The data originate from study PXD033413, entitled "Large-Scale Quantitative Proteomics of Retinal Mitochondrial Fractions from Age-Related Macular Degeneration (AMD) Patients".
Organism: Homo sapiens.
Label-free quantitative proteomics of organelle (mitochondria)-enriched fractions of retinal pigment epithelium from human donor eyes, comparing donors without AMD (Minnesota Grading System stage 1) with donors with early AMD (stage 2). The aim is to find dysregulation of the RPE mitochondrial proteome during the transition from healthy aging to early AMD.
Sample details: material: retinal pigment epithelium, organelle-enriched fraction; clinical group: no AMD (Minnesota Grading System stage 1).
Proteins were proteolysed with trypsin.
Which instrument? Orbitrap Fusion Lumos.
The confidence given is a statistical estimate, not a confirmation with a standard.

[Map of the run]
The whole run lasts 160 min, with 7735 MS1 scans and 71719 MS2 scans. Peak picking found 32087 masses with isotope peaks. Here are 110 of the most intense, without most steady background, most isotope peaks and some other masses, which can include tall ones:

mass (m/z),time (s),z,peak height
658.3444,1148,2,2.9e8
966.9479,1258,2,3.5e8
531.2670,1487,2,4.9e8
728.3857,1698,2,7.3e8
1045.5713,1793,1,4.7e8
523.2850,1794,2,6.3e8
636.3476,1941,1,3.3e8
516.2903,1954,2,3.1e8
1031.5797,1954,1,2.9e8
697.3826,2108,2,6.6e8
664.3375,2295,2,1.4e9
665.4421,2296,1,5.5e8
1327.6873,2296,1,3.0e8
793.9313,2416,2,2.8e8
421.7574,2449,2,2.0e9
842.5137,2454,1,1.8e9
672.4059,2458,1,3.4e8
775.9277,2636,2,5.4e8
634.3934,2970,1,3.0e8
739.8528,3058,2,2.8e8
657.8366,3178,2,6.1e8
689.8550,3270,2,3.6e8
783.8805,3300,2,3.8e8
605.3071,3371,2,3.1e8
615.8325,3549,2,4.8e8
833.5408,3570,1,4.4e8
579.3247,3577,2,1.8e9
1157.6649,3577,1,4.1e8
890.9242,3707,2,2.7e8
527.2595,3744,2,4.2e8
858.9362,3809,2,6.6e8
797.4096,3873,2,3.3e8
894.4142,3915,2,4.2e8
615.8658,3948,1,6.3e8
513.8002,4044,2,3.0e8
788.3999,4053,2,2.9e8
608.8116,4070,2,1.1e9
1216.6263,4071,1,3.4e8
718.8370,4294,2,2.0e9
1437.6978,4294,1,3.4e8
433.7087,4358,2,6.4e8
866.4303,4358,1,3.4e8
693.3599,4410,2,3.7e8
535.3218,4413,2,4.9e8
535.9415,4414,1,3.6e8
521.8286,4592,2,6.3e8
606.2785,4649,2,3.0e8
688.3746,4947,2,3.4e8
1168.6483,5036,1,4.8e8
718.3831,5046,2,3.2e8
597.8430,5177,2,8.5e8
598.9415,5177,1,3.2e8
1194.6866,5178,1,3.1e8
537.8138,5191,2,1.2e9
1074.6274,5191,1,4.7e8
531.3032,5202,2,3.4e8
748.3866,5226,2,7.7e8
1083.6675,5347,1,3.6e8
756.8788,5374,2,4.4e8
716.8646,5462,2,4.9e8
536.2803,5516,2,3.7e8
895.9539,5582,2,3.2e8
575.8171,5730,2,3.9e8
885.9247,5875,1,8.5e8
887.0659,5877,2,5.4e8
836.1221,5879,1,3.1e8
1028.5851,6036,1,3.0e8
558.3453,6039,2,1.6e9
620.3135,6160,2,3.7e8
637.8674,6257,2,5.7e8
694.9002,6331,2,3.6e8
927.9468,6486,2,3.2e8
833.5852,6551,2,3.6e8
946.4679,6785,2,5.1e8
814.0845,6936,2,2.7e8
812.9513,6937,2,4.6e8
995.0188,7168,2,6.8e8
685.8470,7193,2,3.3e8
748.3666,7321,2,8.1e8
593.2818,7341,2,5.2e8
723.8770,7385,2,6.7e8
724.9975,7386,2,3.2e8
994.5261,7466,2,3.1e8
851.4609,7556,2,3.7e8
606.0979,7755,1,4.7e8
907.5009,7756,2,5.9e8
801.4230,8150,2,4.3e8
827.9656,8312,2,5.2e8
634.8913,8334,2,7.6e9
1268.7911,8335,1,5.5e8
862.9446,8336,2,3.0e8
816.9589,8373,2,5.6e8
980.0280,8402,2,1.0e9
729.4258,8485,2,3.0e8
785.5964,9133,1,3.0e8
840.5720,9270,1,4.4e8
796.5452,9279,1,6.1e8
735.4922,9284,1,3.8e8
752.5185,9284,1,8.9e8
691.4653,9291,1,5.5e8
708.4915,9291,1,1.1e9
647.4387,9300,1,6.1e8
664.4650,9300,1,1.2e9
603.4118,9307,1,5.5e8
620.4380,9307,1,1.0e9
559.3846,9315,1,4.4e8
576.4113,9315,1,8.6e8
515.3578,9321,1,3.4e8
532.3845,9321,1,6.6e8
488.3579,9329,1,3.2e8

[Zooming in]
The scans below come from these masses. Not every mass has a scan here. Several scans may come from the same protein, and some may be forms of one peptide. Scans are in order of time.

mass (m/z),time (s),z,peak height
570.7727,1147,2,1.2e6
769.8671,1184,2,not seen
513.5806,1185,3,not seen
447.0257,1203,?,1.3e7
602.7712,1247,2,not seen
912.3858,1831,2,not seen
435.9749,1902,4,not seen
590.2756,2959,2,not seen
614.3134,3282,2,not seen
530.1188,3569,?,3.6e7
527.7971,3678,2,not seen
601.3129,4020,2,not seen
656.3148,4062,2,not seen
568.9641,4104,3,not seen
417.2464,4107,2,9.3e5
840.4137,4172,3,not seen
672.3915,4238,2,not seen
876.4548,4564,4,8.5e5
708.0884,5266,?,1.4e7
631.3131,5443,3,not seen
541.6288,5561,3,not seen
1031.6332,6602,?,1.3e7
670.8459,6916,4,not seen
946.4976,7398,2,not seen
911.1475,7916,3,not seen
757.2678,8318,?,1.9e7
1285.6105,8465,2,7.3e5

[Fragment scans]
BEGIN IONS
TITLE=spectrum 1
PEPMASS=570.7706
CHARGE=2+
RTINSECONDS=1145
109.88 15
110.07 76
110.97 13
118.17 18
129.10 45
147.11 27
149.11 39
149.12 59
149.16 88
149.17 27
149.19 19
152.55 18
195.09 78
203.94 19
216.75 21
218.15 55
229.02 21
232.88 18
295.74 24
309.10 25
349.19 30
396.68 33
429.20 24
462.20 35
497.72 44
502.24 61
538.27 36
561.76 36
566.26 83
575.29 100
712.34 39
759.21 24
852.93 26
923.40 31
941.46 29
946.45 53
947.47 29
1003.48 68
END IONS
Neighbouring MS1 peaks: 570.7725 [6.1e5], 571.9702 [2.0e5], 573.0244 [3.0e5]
Assignments:
mz,ion
110.07,imm(H)
129.10,y_1-H2O
147.11,y_1
195.09,b_2
218.15,y_2
349.19,y_3
396.68,b_7^2+
429.20,b_4
462.20,b_8^2+
497.72,b_9^2+
502.24,y_9^2+
538.27,a_5
561.76,precursor-H2O^2+
566.26,b_5
575.29,y_5
712.34,y_6
923.40,b_8
946.45,y_8
1003.48,y_9
Proposed peptide: HGPHHPEMAK
Confidence: near certain
Could also be: none in contention
Source protein: GPI ethanolamine phosphate transferase 3, catalytic subunit (PIGO, Q8TEQ8)

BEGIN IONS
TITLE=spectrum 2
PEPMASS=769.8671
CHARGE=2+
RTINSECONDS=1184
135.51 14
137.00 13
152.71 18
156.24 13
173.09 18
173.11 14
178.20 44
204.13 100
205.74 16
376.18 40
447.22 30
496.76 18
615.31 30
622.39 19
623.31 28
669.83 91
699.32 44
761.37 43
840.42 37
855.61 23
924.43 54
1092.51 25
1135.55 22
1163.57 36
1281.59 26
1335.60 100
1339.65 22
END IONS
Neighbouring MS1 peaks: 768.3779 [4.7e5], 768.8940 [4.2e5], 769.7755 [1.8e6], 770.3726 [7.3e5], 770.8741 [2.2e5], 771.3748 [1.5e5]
Assignments:
mz,ion
173.09,a_2
204.13,y_2
376.18,y_4
447.22,y_5
615.31,y_7
669.83,y_17^2+
699.32,b_9
840.42,y_10
924.43,b_12
1092.51,b_14
1335.60,b_17
Proposed peptide: AEGGGGGGRPGAPAAGDGK
Confidence: very likely
Could also be: none in contention
Source protein: Heterogeneous nuclear ribonucleoprotein U (HNRNPU, Q00839)

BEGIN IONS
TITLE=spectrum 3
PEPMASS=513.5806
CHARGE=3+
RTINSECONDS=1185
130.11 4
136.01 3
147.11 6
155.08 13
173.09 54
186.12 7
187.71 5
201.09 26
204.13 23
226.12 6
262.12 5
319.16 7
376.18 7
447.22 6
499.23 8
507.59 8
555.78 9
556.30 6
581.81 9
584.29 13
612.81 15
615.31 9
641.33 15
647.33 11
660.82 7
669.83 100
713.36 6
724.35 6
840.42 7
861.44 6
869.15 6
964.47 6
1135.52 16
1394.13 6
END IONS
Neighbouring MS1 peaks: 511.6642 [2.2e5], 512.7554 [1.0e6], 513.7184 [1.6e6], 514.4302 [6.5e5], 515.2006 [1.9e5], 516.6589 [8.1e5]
The same neutral mass as scan 2, in a different charge state and at about the same time. Shared peaks include scan 2's y_2, y_4, y_5, y_7, y_10 and y_17^2+.
Assignments:
mz,ion
147.11,y_1
155.08,internal PG
173.09,a_2
186.12,y_2-H2O
201.09,b_2
204.13,y_2
226.12,internal PGA
319.16,y_3
376.18,y_4
447.22,y_5
555.78,y_13^2+
584.29,y_14^2+
612.81,y_15^2+
615.31,y_7
641.33,y_16^2+
660.82,y_17-H2O^2+
669.83,y_17^2+
840.42,y_10
Proposed peptide: AEGGGGGGRPGAPAAGDGK
Confidence: near certain
Could also be: none in contention
Source protein: Heterogeneous nuclear ribonucleoprotein U (HNRNPU, Q00839)

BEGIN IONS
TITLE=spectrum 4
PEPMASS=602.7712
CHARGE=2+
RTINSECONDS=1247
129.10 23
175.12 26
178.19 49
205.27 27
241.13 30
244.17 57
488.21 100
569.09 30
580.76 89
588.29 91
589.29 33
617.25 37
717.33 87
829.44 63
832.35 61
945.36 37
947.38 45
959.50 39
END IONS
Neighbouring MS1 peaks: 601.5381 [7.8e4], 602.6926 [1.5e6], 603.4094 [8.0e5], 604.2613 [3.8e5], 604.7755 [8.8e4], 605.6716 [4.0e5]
Assignments:
mz,ion
175.12,y_1
241.13,b_2-NH3
488.21,b_4
588.29,y_5
617.25,b_5
717.33,y_6
832.35,y_7
947.38,y_8
Proposed peptide: TRDDEPVC[+57.0215]GR
Confidence: near certain
Could also be: none in contention
Source protein: Adipocyte plasma membrane-associated protein (APMAP, Q9HDC9)

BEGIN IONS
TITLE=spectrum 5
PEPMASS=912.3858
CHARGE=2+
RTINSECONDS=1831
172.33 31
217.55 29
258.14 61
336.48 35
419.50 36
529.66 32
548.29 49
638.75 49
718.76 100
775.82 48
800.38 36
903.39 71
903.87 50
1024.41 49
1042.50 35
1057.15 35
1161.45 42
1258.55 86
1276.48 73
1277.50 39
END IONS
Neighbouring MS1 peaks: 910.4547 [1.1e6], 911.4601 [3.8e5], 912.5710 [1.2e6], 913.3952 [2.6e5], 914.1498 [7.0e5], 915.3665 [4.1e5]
Assignments:
mz,ion
258.14,y_2-NH3
548.29,y_4
638.75,b_11^2+
718.76,b_12^2+
800.38,y_6
903.39,precursor-H2O^2+
903.87,precursor-NH3^2+
1024.41,b_9
1042.50,y_8
1161.45,b_10
1258.55,y_10
1276.48,b_11
Proposed peptide: C[+39.9949]PSTHSEELHDC[+57.0215]IQK
Confidence: long shot
Could also be: none in contention
Source protein: Glutamate--cysteine ligase regulatory subunit (GCLM, P48507), if the peptide is right

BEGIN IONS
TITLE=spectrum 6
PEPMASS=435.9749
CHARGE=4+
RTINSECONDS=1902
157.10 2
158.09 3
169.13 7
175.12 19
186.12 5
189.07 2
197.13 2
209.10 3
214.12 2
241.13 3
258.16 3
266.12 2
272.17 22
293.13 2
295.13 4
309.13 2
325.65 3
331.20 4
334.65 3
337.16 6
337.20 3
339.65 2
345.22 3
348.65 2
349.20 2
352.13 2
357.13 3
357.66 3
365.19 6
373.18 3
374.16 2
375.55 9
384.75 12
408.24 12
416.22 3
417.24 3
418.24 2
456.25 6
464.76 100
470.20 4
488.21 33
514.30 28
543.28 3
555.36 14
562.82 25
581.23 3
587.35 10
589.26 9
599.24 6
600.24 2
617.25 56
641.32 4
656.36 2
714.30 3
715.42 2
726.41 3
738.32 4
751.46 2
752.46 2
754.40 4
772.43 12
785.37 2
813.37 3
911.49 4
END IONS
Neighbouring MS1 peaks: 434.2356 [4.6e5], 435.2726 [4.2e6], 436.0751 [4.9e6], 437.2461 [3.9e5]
Compared with scan 4, the neutral mass is about 536.34 Da heavier. Shared peaks include scan 4's b_4, b_5 and y_1.
Assignments:
mz,ion
158.09,y_1-NH3
169.13,internal PV-CO
175.12,y_1
197.13,internal PV
241.13,b_2-NH3
258.16,b_2
309.13,b_5^2+
345.22,y_3
348.65,b_6-H2O^2+
357.66,b_6^2+
373.18,b_3
374.16,internal C[+57.0215]GR
375.55,y_10^3+
384.75,y_7^2+
456.25,y_8-NH3^2+
464.76,y_8^2+
470.20,b_4-H2O
488.21,b_4
514.30,y_9^2+
555.36,y_5
562.82,y_10^2+
589.26,a_5
599.24,b_5-H2O
617.25,b_5
714.30,b_6
751.46,y_7-NH3
785.37,a_7
813.37,b_7
911.49,y_8-NH3
Proposed peptide: TRDDEPVC[+57.0215]GRPLGIR
Confidence: near certain
Could also be: none in contention
Source protein: Adipocyte plasma membrane-associated protein (APMAP, Q9HDC9)

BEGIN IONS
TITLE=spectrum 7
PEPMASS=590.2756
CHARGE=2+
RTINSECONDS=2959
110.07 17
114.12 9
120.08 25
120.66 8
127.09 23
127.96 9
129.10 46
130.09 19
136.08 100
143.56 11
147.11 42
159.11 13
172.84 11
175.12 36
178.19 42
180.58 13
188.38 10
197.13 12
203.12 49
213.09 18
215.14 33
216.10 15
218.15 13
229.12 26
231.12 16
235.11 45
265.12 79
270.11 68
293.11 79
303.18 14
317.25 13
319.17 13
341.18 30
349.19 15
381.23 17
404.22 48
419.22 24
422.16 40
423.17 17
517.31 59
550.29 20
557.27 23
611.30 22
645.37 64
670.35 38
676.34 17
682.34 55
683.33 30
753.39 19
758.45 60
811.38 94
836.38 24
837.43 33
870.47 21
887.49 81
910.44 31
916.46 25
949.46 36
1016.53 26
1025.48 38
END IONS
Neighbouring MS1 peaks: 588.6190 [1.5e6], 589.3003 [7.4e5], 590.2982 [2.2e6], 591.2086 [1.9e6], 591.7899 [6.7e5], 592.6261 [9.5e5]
Assignments:
mz,ion
127.09,a_2
136.08,imm(Y)
175.12,y_1
270.11,b_3
611.30,y_4
682.34,y_5
811.38,y_6
910.44,y_7
1025.48,y_8
Proposed peptide: GPDVEAYC[+57.0215]LR
Confidence: near certain
Could also be: none in contention
Source protein: Transmembrane protein 9B (TMEM9B, Q9NQ34)

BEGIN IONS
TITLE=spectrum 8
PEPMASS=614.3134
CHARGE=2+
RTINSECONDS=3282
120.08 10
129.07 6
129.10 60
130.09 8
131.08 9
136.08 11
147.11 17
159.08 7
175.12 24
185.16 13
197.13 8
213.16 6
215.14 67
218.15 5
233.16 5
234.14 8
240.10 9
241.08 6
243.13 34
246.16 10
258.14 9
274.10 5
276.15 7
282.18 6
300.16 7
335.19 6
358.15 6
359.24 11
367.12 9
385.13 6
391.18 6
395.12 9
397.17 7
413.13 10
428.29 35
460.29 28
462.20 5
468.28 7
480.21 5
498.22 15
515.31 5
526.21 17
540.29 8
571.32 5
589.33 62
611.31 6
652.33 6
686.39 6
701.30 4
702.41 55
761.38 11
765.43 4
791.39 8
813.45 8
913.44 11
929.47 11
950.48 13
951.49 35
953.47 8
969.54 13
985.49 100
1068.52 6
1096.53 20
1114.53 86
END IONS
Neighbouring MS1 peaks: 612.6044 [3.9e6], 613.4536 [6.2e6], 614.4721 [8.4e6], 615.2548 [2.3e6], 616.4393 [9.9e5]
Assignments:
mz,ion
175.12,y_1
215.14,a_2
243.13,b_2
246.16,y_2
300.16,internal GEI
359.24,y_3
397.17,b_4
413.13,internal EN[-17.0265]GE
460.29,y_4
498.22,a_5
526.21,b_5
571.32,y_5-H2O
589.33,y_5
702.41,y_6
813.45,y_7-H2O
985.49,y_9
1096.53,y_10-H2O
1114.53,y_10
Proposed peptide: LEN[-17.0265]GEIETIAR
Confidence: likely
Could also be: none in contention
Source protein: Adipocyte plasma membrane-associated protein (APMAP, Q9HDC9), if the peptide is right

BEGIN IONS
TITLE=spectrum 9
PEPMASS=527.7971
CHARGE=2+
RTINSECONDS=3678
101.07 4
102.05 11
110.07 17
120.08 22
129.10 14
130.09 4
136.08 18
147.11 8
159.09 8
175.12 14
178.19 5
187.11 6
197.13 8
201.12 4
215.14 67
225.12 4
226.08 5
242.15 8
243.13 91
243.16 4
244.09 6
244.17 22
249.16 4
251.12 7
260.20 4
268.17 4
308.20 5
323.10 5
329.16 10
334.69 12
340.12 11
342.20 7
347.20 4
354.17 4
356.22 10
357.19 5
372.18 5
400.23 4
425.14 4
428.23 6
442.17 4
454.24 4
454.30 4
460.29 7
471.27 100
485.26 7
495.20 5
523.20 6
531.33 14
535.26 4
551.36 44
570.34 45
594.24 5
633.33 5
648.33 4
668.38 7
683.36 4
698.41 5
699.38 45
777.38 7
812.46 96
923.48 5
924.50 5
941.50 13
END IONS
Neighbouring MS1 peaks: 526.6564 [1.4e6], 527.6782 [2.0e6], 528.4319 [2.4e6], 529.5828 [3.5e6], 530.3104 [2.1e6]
Assignments:
mz,ion
101.07,imm(Q)
102.05,imm(E)
175.12,y_1
197.13,internal VP
215.14,a_2
225.12,b_2-H2O
243.13,b_2
342.20,internal LEV
354.17,internal ELE-H2O
356.22,b_3
357.19,y_3-NH3
372.18,internal ELE
454.24,y_4-NH3
471.27,y_4
485.26,b_4
570.34,y_5
699.38,y_6
812.46,y_7
941.50,y_8
Proposed peptide: LELEVPQAR
Confidence: near certain
Could also be: none in contention
Source protein: Plakophilin-4 (PKP4, Q99569)

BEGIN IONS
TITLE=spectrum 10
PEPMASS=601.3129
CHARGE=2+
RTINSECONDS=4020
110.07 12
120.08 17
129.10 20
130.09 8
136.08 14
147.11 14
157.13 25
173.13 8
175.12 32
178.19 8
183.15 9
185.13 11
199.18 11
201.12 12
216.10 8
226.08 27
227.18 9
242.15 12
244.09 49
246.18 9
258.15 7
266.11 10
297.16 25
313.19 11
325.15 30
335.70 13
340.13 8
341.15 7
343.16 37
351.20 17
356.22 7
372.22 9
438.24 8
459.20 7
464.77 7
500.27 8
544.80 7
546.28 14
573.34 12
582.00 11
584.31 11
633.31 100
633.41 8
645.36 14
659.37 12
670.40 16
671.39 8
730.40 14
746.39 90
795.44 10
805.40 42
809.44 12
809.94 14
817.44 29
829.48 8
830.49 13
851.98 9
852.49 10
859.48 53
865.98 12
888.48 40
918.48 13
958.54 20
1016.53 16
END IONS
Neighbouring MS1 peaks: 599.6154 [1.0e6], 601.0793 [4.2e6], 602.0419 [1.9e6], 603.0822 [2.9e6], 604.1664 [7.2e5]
Assignments:
mz,ion
120.08,imm(F)
129.10,y_1-H2O
130.09,y_1-NH3
147.11,y_1
199.18,internal LI-CO
216.10,a_2
226.08,b_2-H2O
227.18,internal LI
244.09,b_2
325.15,b_3-H2O
343.16,b_3
351.20,y_3
438.24,b_4-H2O
633.31,y_7
746.39,y_8
859.48,y_9
958.54,y_10
Proposed peptide: ENVLIGD[-18.0106]GAGFK
Confidence: very likely
Could also be: none in contention
Source protein: Medium-chain specific acyl-CoA dehydrogenase, mitochondrial (ACADM, P11310)

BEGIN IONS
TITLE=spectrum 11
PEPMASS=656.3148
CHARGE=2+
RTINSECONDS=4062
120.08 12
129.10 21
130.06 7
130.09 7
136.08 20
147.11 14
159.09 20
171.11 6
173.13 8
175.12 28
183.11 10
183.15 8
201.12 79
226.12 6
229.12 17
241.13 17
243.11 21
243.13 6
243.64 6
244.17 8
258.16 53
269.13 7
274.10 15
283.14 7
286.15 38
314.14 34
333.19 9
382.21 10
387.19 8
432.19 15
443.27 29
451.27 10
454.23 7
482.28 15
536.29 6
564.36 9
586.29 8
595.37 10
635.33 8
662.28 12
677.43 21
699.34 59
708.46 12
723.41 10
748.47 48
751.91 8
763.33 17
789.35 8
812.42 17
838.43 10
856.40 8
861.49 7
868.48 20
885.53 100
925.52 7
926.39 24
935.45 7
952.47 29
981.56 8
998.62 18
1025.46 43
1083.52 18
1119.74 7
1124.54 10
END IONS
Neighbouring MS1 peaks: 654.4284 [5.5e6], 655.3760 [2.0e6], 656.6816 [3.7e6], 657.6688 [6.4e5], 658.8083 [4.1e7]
Assignments:
mz,ion
129.10,y_1-H2O
130.09,y_1-NH3
136.08,imm(Y)
147.11,y_1
201.12,a_2
229.12,b_2
723.41,y_6
838.43,y_7
935.45,y_8-NH3
952.47,y_8
1083.52,y_9
Proposed peptide: DIMNDSNYIVK
Confidence: near certain
Could also be: none in contention
Source protein: Macrophage colony-stimulating factor 1 receptor (CSF1R, P07333)

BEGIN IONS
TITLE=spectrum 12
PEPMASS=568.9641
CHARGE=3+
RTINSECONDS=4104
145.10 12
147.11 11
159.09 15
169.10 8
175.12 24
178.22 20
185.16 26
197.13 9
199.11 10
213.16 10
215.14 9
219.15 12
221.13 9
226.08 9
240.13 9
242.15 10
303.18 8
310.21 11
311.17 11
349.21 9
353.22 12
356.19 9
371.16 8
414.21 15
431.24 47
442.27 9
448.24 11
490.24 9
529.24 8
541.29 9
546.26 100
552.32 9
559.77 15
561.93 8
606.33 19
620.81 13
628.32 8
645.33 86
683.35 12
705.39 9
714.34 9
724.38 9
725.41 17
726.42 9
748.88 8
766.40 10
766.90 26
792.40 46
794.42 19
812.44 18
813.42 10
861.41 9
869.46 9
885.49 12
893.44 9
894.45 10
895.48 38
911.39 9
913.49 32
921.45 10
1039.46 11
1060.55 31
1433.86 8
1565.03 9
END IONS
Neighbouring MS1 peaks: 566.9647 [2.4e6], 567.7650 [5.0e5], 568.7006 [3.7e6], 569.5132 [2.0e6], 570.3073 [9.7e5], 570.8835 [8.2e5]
Assignments:
mz,ion
145.10,a_2
159.09,imm(W)
175.12,y_1
197.13,internal TI-H2O
215.14,internal TI
303.18,y_2
414.21,y_3-NH3
431.24,y_3
442.27,b_4
448.24,b_8-H2O^2+
546.26,y_4
645.33,y_5
725.41,b_6
766.90,y_12^2+
792.40,y_6
794.42,b_7-H2O
812.44,b_7
885.49,a_8
893.44,y_7
894.45,y_7 13C
895.48,b_8-H2O
913.49,b_8
1060.55,b_9
Proposed peptide: ATIRPWSTFVDQQR
Confidence: near certain
Could also be: none in contention
Source protein: Prenylated Rab acceptor protein 1 (RABAC1, Q9UI14)

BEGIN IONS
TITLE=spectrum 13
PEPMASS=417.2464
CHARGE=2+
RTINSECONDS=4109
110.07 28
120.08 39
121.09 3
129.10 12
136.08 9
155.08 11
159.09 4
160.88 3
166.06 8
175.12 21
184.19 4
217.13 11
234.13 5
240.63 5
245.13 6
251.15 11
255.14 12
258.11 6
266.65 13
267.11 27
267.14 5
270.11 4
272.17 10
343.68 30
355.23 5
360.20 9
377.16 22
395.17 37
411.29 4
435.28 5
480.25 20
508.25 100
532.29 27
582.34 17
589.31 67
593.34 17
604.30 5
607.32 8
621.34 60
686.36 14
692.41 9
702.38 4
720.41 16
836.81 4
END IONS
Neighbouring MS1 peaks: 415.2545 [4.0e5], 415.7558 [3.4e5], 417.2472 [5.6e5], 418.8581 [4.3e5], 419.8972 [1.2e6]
Assignments:
mz,ion
120.08,imm(F)
121.09,imm(F) 13C
175.12,y_1
508.25,y_4
604.30,y_5-NH3
621.34,y_5
702.38,y_6-H2O
720.41,y_6
Proposed peptide: LVLGEFR
Confidence: very likely
Could also be: none in contention
Source protein: Toll-like receptor 4 (TLR4, O00206)

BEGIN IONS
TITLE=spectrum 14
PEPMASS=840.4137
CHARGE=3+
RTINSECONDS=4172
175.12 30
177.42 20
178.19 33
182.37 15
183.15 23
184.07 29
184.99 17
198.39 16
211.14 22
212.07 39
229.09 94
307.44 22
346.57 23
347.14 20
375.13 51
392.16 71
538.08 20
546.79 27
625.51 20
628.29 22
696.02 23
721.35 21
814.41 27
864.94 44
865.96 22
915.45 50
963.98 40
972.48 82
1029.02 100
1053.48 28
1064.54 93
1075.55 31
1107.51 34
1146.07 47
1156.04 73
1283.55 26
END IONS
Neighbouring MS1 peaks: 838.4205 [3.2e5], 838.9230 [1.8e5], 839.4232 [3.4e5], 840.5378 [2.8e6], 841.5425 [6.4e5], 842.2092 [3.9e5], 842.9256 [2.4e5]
Assignments:
mz,ion
175.12,y_1
183.15,internal PI-CO
211.14,internal PI
212.07,b_2-NH3
229.09,b_2
375.13,b_3-NH3
392.16,b_3
546.79,y_8^2+
814.41,y_13^2+
864.94,y_14^2+
915.45,y_15^2+
963.98,y_16-NH3^2+
972.48,y_16^2+
1029.02,y_17^2+
1064.54,y_18^2+
1075.55,y_8-NH3
1146.07,y_19^2+
Proposed peptide: NNYALNTTATYAEPYRPIQYR
Confidence: very likely
Could also be: none in contention
Source protein: Plakophilin-4 (PKP4, Q99569)

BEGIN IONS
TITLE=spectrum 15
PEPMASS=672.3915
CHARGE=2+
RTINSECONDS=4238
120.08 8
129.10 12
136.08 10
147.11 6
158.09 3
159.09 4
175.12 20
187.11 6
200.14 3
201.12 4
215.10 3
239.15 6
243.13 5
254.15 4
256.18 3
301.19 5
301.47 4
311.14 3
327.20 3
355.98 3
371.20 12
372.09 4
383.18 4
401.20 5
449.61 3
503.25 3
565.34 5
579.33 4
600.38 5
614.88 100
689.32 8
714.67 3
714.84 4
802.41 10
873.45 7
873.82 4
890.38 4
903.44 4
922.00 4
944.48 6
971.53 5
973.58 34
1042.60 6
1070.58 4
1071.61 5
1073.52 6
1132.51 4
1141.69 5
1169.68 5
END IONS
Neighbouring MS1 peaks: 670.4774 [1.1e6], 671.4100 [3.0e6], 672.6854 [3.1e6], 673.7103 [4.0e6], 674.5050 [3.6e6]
Assignments:
mz,ion
136.08,imm(Y)
158.09,y_1-NH3
175.12,y_1
187.11,a_2
215.10,b_2
256.18,y_2-H2O
371.20,b_3
565.34,y_10^2+
600.38,y_6
614.88,y_11^2+
971.53,b_9
973.58,y_9
1042.60,a_10
1070.58,b_10
1169.68,b_11
Proposed peptide: DVRPYIVGAVVR
Confidence: near certain
Could also be: none in contention
Source protein: Leucine-rich repeat-containing protein 47 (LRRC47, Q8N1G4)

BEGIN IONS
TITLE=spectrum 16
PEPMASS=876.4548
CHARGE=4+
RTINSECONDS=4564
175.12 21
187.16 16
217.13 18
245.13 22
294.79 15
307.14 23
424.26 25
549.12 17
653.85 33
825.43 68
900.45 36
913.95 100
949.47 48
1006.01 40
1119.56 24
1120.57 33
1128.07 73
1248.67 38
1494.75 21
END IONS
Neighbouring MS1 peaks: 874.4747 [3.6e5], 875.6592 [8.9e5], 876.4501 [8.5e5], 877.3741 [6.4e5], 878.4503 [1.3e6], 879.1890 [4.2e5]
Assignments:
mz,ion
175.12,y_1
217.13,internal PF-CO
245.13,internal PF
424.26,internal PPTK
825.43,b_7
913.95,y_17^2+
949.47,y_18^2+
1006.01,y_19^2+
1119.56,y_21-NH3^2+
1120.57,b_10
1128.07,y_21^2+
1248.67,b_11
Proposed peptide: ETPRPLMPPTKPFLAPETTSPGDRVETPVGER
Confidence: toss-up
Could also be: none in contention
Source protein: Pleckstrin homology domain-containing family O member 2 (PLEKHO2, Q8TD55), if the peptide is right

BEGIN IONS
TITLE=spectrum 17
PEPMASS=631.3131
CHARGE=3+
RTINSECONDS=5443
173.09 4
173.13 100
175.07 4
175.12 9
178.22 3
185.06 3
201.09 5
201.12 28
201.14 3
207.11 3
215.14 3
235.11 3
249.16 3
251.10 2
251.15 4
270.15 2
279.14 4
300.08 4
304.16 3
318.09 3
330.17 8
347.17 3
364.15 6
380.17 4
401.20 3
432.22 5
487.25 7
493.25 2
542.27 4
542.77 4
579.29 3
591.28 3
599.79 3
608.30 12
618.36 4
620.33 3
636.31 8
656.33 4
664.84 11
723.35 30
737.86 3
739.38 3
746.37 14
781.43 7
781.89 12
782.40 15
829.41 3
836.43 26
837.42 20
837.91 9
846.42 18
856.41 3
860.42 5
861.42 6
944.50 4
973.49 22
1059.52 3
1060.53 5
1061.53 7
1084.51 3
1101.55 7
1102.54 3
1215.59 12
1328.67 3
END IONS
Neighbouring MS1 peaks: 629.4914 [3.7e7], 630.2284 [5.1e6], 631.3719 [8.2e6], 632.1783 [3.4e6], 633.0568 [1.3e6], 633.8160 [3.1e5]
Assignments:
mz,ion
173.09,internal EA-CO
173.13,a_2
175.12,y_1
201.09,internal EA
201.12,b_2
251.15,internal HL
304.16,y_2
330.17,b_3
364.15,internal EAY
380.17,internal NQH
401.20,b_4
432.22,y_4
487.25,y_9^2+
493.25,internal LNQH
542.27,y_10-H2O^2+
542.77,y_10-NH3^2+
579.29,y_5
599.79,y_11-NH3^2+
608.30,y_11^2+
636.31,y_6
656.33,y_12-NH3^2+
664.84,y_12^2+
723.35,y_7
737.86,y_13-NH3^2+
746.37,y_13^2+
781.89,y_14^2+
782.40,y_14^2+ 13C
836.43,y_8
837.91,y_15-NH3^2+
846.42,y_15^2+
973.49,y_9
1101.55,y_10
1215.59,y_11
1328.67,y_12
Proposed peptide: SLEAYLNQHLSGFGAER
Confidence: near certain
Could also be: none in contention
Source protein: Acyl-CoA dehydrogenase family member 11 (ACAD11, Q709F0)

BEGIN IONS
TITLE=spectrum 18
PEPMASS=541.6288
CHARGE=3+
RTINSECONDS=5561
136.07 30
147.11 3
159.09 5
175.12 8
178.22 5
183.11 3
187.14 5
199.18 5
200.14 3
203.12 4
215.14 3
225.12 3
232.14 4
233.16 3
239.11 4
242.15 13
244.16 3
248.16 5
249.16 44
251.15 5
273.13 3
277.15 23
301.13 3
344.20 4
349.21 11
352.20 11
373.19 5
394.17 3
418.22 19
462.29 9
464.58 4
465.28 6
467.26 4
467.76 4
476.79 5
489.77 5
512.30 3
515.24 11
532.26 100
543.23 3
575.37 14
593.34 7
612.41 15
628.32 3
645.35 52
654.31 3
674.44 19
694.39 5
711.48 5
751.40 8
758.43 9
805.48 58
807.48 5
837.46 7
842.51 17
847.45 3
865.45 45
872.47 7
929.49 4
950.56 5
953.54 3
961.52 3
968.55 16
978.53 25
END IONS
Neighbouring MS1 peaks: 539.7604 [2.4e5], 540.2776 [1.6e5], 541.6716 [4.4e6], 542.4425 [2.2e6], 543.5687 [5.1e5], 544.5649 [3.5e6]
Assignments:
mz,ion
159.09,imm(W)
175.12,y_1
187.14,a_2
215.14,b_2
232.14,y_2
242.15,internal LQ
251.15,internal LH
273.13,internal NW-CO
301.13,internal NW
352.20,b_3
418.22,y_3
465.28,b_4
489.77,b_9^2+
515.24,y_4-NH3
532.26,y_4
593.34,b_5
628.32,y_5-NH3
645.35,y_5
694.39,b_6
751.40,b_7
758.43,y_6
837.46,a_8
847.45,b_8-H2O
865.45,b_8
872.47,y_7
929.49,y_8
978.53,b_9
Proposed peptide: TLHLQTGNLLNWGR
Confidence: near certain
Could also be: none in contention
Source protein: Glutamate--cysteine ligase regulatory subunit (GCLM, P48507)

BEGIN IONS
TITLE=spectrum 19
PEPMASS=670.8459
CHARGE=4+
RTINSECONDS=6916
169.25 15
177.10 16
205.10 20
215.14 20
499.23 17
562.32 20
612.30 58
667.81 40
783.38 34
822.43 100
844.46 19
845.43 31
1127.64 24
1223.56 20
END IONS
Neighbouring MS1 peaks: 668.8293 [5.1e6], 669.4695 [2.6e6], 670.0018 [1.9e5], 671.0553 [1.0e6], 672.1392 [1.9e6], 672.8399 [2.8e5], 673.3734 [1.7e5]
Assignments:
mz,ion
177.10,a_2
205.10,b_2
215.14,internal LT
562.32,y_5
612.30,y_11^2+
667.81,y_12-NH3^2+
783.38,y_14^2+
822.43,y_7
1223.56,y_11
Proposed peptide: FGLNIDRWLTIQSGEQPYKMAGR
Confidence: toss-up
Could also be: none in contention
Source protein: NADH dehydrogenase [ubiquinone] iron-sulfur protein 5 (NDUFS5, O43920), if the peptide is right

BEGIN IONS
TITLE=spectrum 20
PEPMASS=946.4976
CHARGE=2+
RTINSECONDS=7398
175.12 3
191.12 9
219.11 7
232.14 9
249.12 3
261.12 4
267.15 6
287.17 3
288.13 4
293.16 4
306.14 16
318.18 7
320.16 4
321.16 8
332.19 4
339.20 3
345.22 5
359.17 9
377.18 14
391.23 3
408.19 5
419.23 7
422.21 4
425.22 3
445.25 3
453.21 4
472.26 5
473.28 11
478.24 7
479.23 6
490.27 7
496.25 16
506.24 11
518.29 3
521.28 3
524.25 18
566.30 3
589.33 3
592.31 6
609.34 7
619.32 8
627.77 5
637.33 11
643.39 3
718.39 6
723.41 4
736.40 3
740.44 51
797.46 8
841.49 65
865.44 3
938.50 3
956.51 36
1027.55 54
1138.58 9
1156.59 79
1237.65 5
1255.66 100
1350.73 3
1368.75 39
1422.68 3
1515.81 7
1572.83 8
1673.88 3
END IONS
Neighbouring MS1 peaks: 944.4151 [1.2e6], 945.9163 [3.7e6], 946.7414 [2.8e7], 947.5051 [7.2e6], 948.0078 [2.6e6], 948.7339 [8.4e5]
Assignments:
mz,ion
175.12,y_1
191.12,a_2
219.11,b_2
232.14,y_2
249.12,internal FT
288.13,internal FTG-H2O
306.14,internal FTG
318.18,internal GFI
320.16,b_3
345.22,y_3
359.17,b_4-H2O
377.18,b_4
419.23,internal TGFI
453.21,internal FTGF
473.28,y_4
496.25,a_5
506.24,b_5-H2O
524.25,b_5
609.34,a_6
619.32,b_6-H2O
637.33,b_6
643.39,y_6
718.39,b_7-H2O
723.41,y_7-NH3
736.40,b_7
740.44,y_7
841.49,y_8
865.44,b_8
938.50,y_9-H2O
956.51,y_9
1027.55,y_10
1138.58,y_11-H2O
1156.59,y_11
1237.65,y_12-H2O
1255.66,y_12
1350.73,y_13-H2O
1368.75,y_13
1515.81,y_14
1572.83,y_15
1673.88,y_16
Proposed peptide: AFTGFIVEADTPGIQIGR
Confidence: near certain
Could also be: none in contention
Source protein: Medium-chain specific acyl-CoA dehydrogenase, mitochondrial (ACADM, P11310)

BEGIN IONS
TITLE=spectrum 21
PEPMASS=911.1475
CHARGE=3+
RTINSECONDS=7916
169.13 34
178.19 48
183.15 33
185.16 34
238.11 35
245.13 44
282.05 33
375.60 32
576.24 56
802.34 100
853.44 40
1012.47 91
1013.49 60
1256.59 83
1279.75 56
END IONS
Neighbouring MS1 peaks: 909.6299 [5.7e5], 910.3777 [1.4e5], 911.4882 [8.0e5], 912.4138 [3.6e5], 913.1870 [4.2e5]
Assignments:
mz,ion
245.13,internal PF
576.24,y_5
802.34,y_7
1012.47,y_9
1256.59,y_11
Proposed peptide: SSKAVVHGILMGVPVPFPIPEPDGC[+57.0215]K
Confidence: toss-up
Could also be: none in contention
Source protein: NPC intracellular cholesterol transporter 2 (NPC2, P61916), if the peptide is right

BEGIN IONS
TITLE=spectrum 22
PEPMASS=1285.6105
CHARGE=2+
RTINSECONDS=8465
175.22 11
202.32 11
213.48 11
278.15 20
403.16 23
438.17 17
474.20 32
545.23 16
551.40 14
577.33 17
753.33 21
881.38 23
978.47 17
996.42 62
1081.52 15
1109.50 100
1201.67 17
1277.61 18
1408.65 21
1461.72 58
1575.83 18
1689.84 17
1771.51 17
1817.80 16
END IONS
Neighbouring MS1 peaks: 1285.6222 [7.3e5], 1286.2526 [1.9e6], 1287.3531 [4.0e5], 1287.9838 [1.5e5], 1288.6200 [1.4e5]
Assignments:
mz,ion
278.15,y_2
403.16,b_3
474.20,b_4
545.23,b_5
753.33,b_7
996.42,b_9
1109.50,b_10
1461.72,y_12
1689.84,y_14
Proposed peptide: [-17.0265]-QYQAAAHQDIPAMQQLSEWLMK
Confidence: very likely
Could also be: none in contention
Source protein: Acyl-CoA dehydrogenase family member 11 (ACAD11, Q709F0)

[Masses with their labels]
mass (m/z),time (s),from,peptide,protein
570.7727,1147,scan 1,HGPHHPEMAK,PIGO
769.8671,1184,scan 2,AEGGGGGGRPGAPAAGDGK,HNRNPU
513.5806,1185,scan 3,AEGGGGGGRPGAPAAGDGK,HNRNPU
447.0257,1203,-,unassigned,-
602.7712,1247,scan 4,TRDDEPVC[+57.0215]GR,APMAP
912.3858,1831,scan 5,C[+39.9949]PSTHSEELHDC[+57.0215]IQK (only a guess),"GCLM, if the peptide is right"
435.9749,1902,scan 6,TRDDEPVC[+57.0215]GRPLGIR,APMAP
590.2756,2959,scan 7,GPDVEAYC[+57.0215]LR,TMEM9B
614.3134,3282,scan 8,LEN[-17.0265]GEIETIAR (uncertain),"APMAP, if the peptide is right"
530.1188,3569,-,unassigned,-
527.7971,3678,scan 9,LELEVPQAR,PKP4
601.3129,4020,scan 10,ENVLIGD[-18.0106]GAGFK,ACADM
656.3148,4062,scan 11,DIMNDSNYIVK,CSF1R
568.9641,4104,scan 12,ATIRPWSTFVDQQR,RABAC1
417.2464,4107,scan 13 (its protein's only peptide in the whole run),LVLGEFR,TLR4 (rests on one peptide)
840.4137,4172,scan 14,NNYALNTTATYAEPYRPIQYR,PKP4
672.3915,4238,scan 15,DVRPYIVGAVVR,LRRC47
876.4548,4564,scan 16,ETPRPLMPPTKPFLAPETTSPGDRVETPVGER (uncertain),"PLEKHO2, if the peptide is right"
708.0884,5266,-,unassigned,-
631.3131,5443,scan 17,SLEAYLNQHLSGFGAER,ACAD11
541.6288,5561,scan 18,TLHLQTGNLLNWGR,GCLM
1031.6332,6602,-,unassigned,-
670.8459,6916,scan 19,FGLNIDRWLTIQSGEQPYKMAGR (uncertain),"NDUFS5, if the peptide is right"
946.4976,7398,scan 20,AFTGFIVEADTPGIQIGR,ACADM
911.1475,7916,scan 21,SSKAVVHGILMGVPVPFPIPEPDGC[+57.0215]K (uncertain),"NPC2, if the peptide is right"
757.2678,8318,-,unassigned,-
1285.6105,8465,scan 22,[-17.0265]-QYQAAAHQDIPAMQQLSEWLMK,ACAD11

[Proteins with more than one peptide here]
- Scans 4 and 6: 2 peptides of Adipocyte plasma membrane-associated protein (APMAP, Q9HDC9). These scans cover residues 142-156 of its 416 residues. Scan 8 may belong here too.
- Scans 9 and 14: 2 peptides of Plakophilin-4 (PKP4, Q99569). These scans cover residues 468-488 and 753-761 of its 1192 residues.
- Scans 10 and 20: 2 peptides of Medium-chain specific acyl-CoA dehydrogenase, mitochondrial (ACADM, P11310). These scans cover residues 218-235 and 260-271 of its 421 residues.
- Scans 17 and 22: 2 peptides of Acyl-CoA dehydrogenase family member 11 (ACAD11, Q709F0). These scans cover residues 24-40 and 186-207 of its 780 residues.